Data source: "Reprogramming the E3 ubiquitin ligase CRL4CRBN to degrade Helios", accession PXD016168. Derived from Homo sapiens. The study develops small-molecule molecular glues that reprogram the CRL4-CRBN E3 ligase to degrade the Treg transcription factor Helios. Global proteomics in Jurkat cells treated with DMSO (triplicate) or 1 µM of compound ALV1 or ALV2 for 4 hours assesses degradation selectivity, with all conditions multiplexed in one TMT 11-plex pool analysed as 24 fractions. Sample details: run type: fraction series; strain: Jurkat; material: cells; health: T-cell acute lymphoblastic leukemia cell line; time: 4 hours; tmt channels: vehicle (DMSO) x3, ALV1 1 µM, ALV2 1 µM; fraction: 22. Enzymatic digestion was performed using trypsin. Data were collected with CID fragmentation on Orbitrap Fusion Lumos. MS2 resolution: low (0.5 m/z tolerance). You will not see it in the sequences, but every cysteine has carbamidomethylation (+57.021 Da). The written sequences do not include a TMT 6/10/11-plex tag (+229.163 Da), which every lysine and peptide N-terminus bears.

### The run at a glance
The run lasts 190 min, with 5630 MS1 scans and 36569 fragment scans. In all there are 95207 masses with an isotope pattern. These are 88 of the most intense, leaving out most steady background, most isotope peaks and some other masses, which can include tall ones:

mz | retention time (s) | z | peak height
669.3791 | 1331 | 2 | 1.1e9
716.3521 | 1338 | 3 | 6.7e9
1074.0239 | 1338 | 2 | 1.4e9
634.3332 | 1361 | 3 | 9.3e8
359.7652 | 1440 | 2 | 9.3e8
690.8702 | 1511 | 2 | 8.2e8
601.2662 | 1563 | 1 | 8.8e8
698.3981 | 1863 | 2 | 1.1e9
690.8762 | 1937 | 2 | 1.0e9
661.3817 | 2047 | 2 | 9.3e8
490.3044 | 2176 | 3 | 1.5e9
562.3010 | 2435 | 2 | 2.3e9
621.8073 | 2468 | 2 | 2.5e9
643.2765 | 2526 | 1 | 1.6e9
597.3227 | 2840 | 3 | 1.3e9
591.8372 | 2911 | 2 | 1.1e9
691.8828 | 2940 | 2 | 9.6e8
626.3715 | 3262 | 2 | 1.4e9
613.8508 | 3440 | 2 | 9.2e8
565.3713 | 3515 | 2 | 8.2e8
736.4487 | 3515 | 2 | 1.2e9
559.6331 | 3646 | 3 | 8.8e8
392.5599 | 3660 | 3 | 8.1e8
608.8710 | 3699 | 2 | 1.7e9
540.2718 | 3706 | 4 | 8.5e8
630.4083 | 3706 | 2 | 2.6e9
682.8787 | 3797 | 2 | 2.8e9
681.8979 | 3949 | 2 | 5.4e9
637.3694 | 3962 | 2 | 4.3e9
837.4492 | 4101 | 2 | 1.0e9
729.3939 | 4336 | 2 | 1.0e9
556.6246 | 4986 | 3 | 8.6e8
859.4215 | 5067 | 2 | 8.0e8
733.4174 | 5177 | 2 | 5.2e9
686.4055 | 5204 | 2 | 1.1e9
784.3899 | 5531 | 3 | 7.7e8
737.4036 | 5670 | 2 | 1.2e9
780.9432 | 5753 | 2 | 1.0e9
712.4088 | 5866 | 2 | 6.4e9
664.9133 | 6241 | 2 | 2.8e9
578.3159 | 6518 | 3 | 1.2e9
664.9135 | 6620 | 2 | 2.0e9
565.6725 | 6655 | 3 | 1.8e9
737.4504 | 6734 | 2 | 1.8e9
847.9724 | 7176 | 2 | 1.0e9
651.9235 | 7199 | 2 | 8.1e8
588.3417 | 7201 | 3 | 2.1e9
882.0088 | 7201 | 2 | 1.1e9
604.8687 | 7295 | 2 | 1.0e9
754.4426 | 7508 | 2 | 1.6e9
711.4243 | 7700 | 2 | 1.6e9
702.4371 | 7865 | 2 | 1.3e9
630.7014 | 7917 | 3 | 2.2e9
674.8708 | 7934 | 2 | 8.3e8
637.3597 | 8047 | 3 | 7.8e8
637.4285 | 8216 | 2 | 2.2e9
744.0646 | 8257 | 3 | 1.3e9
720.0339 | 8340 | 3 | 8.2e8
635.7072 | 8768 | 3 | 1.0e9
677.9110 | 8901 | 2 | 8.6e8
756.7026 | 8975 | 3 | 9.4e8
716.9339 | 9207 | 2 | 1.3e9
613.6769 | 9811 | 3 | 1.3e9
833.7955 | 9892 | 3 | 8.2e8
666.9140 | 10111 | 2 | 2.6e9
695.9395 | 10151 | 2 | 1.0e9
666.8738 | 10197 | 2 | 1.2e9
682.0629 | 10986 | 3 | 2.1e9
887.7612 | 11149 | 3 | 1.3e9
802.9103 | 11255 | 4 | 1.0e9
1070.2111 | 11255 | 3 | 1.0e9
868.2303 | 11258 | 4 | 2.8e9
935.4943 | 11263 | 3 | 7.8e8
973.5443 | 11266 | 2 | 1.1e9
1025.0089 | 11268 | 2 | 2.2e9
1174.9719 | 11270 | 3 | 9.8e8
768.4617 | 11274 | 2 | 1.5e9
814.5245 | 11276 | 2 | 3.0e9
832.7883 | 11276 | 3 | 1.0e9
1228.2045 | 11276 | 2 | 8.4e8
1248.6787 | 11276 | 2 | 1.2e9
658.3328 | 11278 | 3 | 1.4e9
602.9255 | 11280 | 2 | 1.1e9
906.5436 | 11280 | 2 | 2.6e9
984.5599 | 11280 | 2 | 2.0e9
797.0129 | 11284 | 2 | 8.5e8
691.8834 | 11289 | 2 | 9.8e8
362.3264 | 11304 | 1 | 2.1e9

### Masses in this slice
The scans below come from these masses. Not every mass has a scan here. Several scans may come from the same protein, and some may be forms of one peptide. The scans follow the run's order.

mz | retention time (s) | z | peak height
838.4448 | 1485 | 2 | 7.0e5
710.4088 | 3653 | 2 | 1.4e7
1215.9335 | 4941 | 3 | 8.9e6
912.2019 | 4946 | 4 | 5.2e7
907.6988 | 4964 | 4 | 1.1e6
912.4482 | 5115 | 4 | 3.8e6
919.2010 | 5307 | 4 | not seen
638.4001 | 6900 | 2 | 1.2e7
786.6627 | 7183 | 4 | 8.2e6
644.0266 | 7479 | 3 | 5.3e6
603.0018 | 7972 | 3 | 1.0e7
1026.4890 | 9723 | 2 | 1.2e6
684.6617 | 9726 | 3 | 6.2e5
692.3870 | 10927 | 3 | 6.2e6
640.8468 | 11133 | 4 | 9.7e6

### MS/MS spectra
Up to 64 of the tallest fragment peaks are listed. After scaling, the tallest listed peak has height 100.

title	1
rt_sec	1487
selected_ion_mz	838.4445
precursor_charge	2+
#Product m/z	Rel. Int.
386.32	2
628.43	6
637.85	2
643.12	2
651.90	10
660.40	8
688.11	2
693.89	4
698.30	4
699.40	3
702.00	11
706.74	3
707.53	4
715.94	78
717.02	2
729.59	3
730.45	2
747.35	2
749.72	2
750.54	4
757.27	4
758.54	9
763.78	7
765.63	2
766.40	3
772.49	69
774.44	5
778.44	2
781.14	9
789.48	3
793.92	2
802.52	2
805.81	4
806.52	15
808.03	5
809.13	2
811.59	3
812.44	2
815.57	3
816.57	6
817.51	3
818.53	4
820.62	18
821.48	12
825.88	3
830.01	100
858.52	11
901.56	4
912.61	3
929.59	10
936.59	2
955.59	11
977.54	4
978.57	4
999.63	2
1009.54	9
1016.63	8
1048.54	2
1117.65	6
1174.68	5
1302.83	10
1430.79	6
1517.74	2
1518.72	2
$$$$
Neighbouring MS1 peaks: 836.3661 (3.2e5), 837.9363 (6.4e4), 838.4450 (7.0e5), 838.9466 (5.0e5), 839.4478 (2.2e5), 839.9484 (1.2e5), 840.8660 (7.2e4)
Peak annotations: 660.40 y6, 747.35 y7 +S, 818.53 y8 +A, 1048.54 y10 +TE, 386.32 b1 +R, 628.43 b3 +LE, 729.59 b4 +T, 858.52 b5 +E, 929.59 b6 +A, 1016.63 b7 +S, 1117.65 b8 +T, 1174.68 b9 +G, 1302.83 b10 +Q, 651.90 b10 2+, 1430.79 b11 +Q, 715.94 b11 2+, 772.49 b12 2+ +L, 912.61 b6-NH3, 999.63 b7-NH3, 901.56 a6
Assignment: RLETEASTGQQLN, 99%

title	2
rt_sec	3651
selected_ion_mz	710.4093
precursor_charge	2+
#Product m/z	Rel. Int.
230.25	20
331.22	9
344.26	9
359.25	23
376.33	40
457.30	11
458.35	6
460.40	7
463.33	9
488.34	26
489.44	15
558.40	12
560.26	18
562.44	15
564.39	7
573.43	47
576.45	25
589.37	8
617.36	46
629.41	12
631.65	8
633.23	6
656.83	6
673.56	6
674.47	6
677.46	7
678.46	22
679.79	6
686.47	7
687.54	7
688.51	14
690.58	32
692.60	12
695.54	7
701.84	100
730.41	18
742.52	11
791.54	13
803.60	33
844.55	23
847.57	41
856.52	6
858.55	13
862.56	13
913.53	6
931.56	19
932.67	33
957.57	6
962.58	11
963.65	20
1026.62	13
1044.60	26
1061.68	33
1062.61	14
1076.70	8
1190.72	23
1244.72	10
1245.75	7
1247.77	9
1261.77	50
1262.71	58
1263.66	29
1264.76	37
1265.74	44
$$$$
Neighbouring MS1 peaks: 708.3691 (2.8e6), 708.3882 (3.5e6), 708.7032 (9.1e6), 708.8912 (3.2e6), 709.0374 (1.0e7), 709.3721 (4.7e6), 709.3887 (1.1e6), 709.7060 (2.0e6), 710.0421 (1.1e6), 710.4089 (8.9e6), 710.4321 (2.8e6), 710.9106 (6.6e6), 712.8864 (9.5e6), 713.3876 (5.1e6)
Peak annotations: 376.33 y1 +K, 489.44 y2 +L, 576.45 y3 +S, 690.58 y4 +N, 803.60 y5 +L, 932.67 y6 +E, 1061.68 y7 +E, 359.25 b1 +E, 488.34 b2 +E, 617.36 b3 +E, 730.41 b4 +L, 844.55 b5 +N, 931.56 b6 +S, 1044.60 b7 +L, 558.40 y3-H2O, 673.56 y4-NH3, 913.53 b6-H2O, 1026.62 b7-H2O, 331.22 a1, 460.40 a2, 589.37 a3, 701.84 prec-H2O 2+, 1062.61 y7 isotope
Assignment: EEELNSLK, 99%

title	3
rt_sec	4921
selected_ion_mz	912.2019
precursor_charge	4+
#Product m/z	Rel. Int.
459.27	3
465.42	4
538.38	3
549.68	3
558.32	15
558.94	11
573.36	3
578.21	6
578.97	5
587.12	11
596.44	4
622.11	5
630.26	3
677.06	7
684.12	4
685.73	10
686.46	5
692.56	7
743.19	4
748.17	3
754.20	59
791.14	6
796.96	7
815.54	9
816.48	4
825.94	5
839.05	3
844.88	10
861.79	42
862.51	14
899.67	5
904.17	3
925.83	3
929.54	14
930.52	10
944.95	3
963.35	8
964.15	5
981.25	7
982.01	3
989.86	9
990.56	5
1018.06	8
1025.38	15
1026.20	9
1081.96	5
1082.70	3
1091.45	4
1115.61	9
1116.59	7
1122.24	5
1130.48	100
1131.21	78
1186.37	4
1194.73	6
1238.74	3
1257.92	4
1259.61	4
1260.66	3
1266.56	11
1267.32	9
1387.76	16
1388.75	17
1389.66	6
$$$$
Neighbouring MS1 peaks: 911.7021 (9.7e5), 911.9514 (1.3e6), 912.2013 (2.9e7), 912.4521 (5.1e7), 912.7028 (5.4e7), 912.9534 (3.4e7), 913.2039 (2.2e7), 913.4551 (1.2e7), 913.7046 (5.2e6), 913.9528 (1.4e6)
Peak annotations: 596.44 y3 +GYK, 930.52 y6 +GNY, 861.79 y14 2+, 989.86 y16 2+ +QQ, 1130.48 y19 2+ +PIA, 754.20 y19 3+, 1266.56 y22 2+ +GSQ, 844.88 y22 3+, 459.27 b2 +QT, 573.36 b3 +N, 815.54 b5 +NQ, 929.54 b6 +N, 1115.61 b7 +W, 558.32 b7 2+, 587.12 b8 2+ +G, 1259.61 b9 +S, 1387.76 b10 +Q, 1025.38 y17 2+ or y26 3+, 816.48 b5 isotope, 1116.59 b7 isotope, 1260.66 b9 isotope, 1388.75 b10 isotope
Assignment: QTNNQNWGSQPIAQQPLQGGDHSGNYGYK, 99%

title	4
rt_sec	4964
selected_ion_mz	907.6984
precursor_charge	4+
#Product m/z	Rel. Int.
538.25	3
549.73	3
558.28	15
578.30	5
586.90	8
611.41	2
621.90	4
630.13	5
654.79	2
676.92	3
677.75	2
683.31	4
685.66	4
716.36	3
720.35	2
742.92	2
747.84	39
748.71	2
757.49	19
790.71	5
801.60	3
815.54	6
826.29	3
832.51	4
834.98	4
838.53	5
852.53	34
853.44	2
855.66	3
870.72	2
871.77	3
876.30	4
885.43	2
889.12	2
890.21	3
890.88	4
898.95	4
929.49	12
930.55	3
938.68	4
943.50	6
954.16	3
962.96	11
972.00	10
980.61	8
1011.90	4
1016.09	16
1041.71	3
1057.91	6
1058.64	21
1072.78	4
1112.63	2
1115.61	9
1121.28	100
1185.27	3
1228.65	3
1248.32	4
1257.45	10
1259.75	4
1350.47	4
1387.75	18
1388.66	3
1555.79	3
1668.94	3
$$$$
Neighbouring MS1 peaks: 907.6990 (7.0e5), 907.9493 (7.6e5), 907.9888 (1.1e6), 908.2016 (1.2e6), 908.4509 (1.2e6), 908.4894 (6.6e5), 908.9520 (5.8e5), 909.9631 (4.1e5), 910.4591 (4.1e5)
Peak annotations: none made
Assignment: no confident match

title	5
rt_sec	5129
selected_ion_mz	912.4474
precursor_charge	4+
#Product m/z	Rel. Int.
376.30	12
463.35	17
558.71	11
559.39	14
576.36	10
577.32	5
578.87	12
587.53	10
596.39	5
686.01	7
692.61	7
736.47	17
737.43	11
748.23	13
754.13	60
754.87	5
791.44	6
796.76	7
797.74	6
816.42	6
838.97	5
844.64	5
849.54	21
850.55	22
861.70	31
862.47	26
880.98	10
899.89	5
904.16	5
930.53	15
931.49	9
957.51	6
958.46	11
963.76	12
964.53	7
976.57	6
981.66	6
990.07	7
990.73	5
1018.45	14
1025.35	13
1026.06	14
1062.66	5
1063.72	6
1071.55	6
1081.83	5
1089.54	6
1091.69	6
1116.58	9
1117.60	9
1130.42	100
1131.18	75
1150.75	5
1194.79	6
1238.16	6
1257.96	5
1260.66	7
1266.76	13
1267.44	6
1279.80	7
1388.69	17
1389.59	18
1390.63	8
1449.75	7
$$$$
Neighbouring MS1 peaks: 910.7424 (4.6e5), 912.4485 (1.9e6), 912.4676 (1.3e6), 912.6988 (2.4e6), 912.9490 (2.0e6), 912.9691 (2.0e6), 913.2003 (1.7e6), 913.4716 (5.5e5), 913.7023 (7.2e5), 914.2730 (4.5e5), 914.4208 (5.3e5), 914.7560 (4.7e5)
Peak annotations: 376.30 y1 +K, 596.39 y3 +GY, 692.61 y11 2+, 861.70 y14 2+ +PLQ, 1025.35 y17 2+ +AQQ, 1081.83 y18 2+ +I, 1130.42 y19 2+ +P, 754.13 y19 3+, 844.64 y22 3+ +GSQ, 1063.72 y27 3+, 816.42 b5, 1116.58 b7 +NW, 587.53 b8 2+ +G, 1260.66 b9 +S, 1388.69 b10 +Q, 963.76 b15 2+, 930.53 y6 or b6
Assignment: QTNN(deam)QNWGSQPIAQQPLQGGDHSGNYGYK, 30%; QTN(deam)NQNWGSQPIAQQPLQGGDHSGNYGYK, 30%; QTNNQ(deam)NWGSQPIAQQPLQGGDHSGNYGYK, 15%; Q(deam)TNNQNWGSQPIAQQPLQGGDHSGNYGYK, 10%; another sequence or form, 15%

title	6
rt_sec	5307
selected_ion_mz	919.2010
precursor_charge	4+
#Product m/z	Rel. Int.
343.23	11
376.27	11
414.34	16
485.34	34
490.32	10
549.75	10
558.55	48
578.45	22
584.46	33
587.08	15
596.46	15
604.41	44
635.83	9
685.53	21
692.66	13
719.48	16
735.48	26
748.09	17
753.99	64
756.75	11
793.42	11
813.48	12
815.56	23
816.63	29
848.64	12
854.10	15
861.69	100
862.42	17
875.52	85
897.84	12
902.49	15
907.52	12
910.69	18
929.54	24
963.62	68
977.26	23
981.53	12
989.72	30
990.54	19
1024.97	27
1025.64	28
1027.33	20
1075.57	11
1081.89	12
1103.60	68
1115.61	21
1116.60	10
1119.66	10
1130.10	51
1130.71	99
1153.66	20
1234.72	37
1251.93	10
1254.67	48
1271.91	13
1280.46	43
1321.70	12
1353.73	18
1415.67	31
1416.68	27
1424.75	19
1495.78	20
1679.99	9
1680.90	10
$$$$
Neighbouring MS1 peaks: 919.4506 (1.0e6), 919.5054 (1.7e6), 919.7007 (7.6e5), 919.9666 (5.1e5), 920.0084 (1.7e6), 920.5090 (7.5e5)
Peak annotations: 376.27 y1 +K, 596.46 y3 +GY, 692.66 y11 2+, 861.69 y14 2+ +PLQ, 989.72 y16 2+ +QQ, 1024.97 y17 2+ +A, 1081.89 y18 2+ +I, 1130.10 y19 2+ +P, 753.99 y19 3+, 1280.46 y22 2+ +GS(fo)Q, 854.10 y22 3+, 815.56 b5, 929.54 b6 +N, 1115.61 b7 +W, 558.55 b7 2+, 587.08 b8 2+ +G, 1415.67 b10 +S(fo)Q, 977.26 b15 2+, 1495.78 b11-NH3, 1251.93 y21 2+ or b21-H2O 2+, 1116.60 b7 isotope, 1416.68 b10 isotope
Assignment: QTNNQNWGS(fo)QPIAQQPLQGGDHSGNYGYK, 40%; another sequence or form, 60%

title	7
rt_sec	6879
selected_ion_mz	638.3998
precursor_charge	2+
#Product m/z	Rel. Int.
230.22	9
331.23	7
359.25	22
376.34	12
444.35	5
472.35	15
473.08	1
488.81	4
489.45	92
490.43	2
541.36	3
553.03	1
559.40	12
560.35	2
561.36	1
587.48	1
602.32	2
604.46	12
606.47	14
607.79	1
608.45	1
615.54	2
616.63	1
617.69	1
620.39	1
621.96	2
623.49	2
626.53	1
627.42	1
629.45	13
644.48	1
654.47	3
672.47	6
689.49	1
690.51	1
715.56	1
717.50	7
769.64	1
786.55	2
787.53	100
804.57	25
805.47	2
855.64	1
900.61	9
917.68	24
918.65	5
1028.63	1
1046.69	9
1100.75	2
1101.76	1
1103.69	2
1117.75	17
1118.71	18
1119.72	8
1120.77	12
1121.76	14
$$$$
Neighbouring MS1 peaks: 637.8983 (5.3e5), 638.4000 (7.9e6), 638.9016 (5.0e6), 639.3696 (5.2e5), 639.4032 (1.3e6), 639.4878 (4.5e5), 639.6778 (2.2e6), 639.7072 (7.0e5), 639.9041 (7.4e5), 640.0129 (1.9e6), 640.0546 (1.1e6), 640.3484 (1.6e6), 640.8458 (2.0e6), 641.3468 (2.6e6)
Peak annotations: 376.34 y1 +K, 489.45 y2 +L, 604.46 y3 +D, 717.50 y4 +L, 804.57 y5 +S, 917.68 y6 +I, 359.25 b1 +E, 472.35 b2 +I, 559.40 b3 +S, 672.47 b4 +L, 787.53 b5 +D, 900.61 b6 +L, 786.55 y5-H2O, 541.36 b3-H2O, 654.47 b4-H2O, 331.23 a1, 444.35 a2, 629.45 prec-H2O 2+, 490.43 y2 isotope, 560.35 b3 isotope, 805.47 y5 isotope, 918.65 y6 isotope
Assignment: EISLDLK, 75%; ELSLDLK, 15%

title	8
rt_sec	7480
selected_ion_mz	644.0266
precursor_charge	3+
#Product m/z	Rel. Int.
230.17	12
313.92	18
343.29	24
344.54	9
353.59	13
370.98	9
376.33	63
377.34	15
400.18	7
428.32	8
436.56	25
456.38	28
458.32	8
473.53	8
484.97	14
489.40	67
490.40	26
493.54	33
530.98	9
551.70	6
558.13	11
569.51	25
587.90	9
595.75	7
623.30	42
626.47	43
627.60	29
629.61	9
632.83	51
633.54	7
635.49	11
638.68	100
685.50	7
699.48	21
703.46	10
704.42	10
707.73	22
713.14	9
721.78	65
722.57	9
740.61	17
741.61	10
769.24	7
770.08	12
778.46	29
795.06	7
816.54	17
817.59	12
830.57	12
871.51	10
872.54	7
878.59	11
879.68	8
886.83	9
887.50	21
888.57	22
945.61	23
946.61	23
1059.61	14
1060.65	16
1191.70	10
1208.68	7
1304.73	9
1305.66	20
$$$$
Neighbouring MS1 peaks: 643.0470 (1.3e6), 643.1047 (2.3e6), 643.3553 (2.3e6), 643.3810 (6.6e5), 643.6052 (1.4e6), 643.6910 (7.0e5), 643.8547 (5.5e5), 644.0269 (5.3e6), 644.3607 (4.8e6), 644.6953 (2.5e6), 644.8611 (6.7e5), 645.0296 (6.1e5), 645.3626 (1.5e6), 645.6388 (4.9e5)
Peak annotations: 376.33 y1 +K, 489.40 y2 +L, 626.47 y3 +H, 313.92 y3 2+, 740.61 y4 +N, 370.98 y4 2+, 871.51 y5 +M, 436.56 y5 2+, 493.54 y6 2+ +N, 558.13 y7 2+ +E, 343.29 b1 +L, 703.46 b4 +QMT, 816.54 b5 +I, 945.61 b6 +E, 473.53 b6 2+, 1059.61 b7 +N, 595.75 b8 2+ +M, 1304.73 b9 +N, 721.78 b10 2+ +H, 685.50 b4-H2O, 377.34 y1 isotope, 490.40 y2 isotope, 741.61 y4 isotope, 872.54 y5 isotope
Assignment: LQMTIENMNHLK, 99%

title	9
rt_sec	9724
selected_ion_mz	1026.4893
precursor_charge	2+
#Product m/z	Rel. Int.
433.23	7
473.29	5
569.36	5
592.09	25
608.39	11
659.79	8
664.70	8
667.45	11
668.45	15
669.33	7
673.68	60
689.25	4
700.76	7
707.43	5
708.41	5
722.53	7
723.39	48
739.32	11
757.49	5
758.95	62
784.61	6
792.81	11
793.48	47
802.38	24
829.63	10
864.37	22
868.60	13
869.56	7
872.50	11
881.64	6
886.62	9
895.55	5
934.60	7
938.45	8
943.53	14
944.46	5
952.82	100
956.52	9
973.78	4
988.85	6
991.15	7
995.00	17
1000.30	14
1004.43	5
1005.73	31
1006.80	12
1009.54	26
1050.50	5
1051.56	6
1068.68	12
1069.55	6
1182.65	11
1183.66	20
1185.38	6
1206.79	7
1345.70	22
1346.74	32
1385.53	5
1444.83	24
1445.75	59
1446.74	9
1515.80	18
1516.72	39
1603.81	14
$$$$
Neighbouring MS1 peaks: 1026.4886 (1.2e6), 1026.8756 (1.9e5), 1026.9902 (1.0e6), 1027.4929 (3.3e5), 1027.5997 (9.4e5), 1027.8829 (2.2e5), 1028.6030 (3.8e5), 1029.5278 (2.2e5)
Peak annotations: 608.39 y5, 707.43 y6 +V, 569.36 b3 +DHS, 668.45 b4 +V, 868.60 b6 +AE, 1068.68 b8 +SL, 1182.65 b9 +N, 592.09 b9 2+, 1345.70 b10 +Y, 673.68 b10 2+, 1444.83 b11 +V, 1515.80 b12 +A, 433.23 y3-NH3, 1050.50 b8-H2O, 669.33 b4 isotope, 869.56 b6 isotope, 1069.55 b8 isotope
Assignment: DHSVAESLNYVASWNM, 99%

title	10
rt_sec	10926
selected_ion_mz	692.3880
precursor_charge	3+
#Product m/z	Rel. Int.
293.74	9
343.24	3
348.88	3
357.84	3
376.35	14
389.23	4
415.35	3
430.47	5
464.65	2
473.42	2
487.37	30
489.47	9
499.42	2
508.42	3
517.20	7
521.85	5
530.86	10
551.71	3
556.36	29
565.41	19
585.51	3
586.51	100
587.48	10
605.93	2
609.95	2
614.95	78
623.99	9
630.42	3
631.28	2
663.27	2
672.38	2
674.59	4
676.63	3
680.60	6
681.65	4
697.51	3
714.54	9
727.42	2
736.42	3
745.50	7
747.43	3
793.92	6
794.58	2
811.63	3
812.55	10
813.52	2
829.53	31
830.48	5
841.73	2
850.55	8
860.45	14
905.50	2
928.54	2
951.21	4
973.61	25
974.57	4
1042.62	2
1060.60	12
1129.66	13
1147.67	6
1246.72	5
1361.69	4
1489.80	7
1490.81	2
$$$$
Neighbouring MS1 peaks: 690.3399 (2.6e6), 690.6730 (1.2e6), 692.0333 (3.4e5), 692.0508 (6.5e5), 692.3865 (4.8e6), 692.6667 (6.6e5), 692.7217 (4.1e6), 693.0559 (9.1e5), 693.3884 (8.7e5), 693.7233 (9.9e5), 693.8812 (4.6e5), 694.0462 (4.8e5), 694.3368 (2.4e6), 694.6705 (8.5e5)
Peak annotations: 376.35 y1 +K, 489.47 y2 +L, 586.51 y3 +P, 293.74 y3 2+, 714.54 y4 +Q, 357.84 y4 2+, 829.53 y5 +D, 415.35 y5 2+, 508.42 y7 2+ +SV, 343.24 b1 +L, 747.43 b4 +CED, 860.45 b5 +L, 973.61 b6 +L, 487.37 b6 2+, 1060.60 b7 +S, 530.86 b7 2+, 1147.67 b8 +S, 1246.72 b9 +V, 623.99 b9 2+, 1361.69 b10 +D, 1489.80 b11 +Q, 745.50 b11 2+, 793.92 b12 2+ +P, 850.55 b13 2+ +L, 697.51 y4-NH3, 811.63 y5-H2O, 812.55 y5-NH3, 521.85 b7-H2O 2+, 1129.66 b8-H2O, 565.41 b8-H2O 2+, 614.95 b9-H2O 2+, 672.38 b10-H2O 2+, 736.42 b11-H2O 2+, 587.48 y3 isotope, 813.52 y5-NH3 isotope, 830.48 y5 isotope, 974.57 b6 isotope, 1490.81 b11 isotope
Assignment: LCEDLLSSVDQPLK, 99%

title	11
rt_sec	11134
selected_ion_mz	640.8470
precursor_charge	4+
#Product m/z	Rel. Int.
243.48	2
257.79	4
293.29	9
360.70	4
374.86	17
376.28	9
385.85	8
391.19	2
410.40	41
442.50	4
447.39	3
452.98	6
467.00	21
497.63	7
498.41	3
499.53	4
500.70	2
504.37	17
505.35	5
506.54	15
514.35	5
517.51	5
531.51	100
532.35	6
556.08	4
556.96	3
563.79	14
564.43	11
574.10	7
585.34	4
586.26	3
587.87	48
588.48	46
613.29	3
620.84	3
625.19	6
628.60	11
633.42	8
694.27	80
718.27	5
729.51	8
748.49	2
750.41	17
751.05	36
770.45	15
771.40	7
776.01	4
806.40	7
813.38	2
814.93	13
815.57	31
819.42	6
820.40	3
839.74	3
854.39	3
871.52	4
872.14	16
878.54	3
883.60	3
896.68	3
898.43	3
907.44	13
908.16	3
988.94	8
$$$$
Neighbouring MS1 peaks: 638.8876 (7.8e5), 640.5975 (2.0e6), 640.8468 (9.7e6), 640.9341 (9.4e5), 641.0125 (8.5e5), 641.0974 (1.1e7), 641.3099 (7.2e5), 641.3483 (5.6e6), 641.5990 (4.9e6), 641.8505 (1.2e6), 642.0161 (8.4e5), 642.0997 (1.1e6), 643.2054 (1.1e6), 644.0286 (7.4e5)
Peak annotations: 376.28 y1 +K, 447.39 y2 +A, 504.37 y3 +G, 633.42 y4 +E, 770.45 y5 +H, 385.85 y5 2+, 883.60 y6 +L, 506.54 y7 2+ +Q, 563.79 y8 2+ +D, 694.27 y10 2+ +LF, 750.41 y11 2+ +L, 814.93 y12 2+ +E, 871.52 y13 2+ +L, 907.44 y14 2+ +A, 514.35 b2 +M(ox)H, 585.34 b3 +A, 293.29 b3 2+, 748.49 b4 +Y, 374.86 b4 2+, 819.42 b5 +A, 410.40 b5 2+, 467.00 b6 2+ +L, 531.51 b7 2+ +E, 587.87 b8 2+ +L, 628.60 y9-H2O 2+, 505.35 y3 isotope, 771.40 y5 isotope, 820.40 b5 isotope
Assignment: M(ox)HAYALELLFDQLHEGAK, 99%

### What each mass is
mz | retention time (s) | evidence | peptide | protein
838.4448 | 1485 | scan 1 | RLETEASTGQQLN | MCMBP
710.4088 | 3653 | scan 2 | EEELNSLK | MOCS3
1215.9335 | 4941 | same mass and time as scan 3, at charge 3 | QTNNQNWGSQPIAQQPLQGGDHSGNYGYK | SYNCRIP
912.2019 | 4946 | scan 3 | QTNNQNWGSQPIAQQPLQGGDHSGNYGYK | SYNCRIP
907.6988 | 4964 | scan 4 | not assigned | -
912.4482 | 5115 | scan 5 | QTNN(deam)QNWGSQPIAQQPLQGGDHSGNYGYK (only a guess) | SYNCRIP, if the peptide is right
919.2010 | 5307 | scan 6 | QTNNQNWGS(fo)QPIAQQPLQGGDHSGNYGYK (only a guess) | SYNCRIP, if the peptide is right
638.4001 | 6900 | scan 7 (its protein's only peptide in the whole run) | EISLDLK (I or L uncertain) | COG3 (or a close relative) (rests on one peptide)
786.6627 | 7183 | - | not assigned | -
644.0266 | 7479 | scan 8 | LQMTIENMNHLK | MCMBP
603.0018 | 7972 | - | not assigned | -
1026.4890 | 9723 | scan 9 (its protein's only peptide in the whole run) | DHSVAESLNYVASWNM | ECH1 (rests on one peptide)
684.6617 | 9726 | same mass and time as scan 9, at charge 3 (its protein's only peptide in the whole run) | DHSVAESLNYVASWNM | ECH1 (rests on one peptide)
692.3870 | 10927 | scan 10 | LCEDLLSSVDQPLK | CAPZB
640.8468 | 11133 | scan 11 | M(ox)HAYALELLFDQLHEGAK | PCMT1

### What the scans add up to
- Scans 1 and 8: 2 peptides of Mini-chromosome maintenance complex-binding protein (MCMBP, Q9BTE3). These scans cover residues 205-217 and 420-431 of its 642 residues.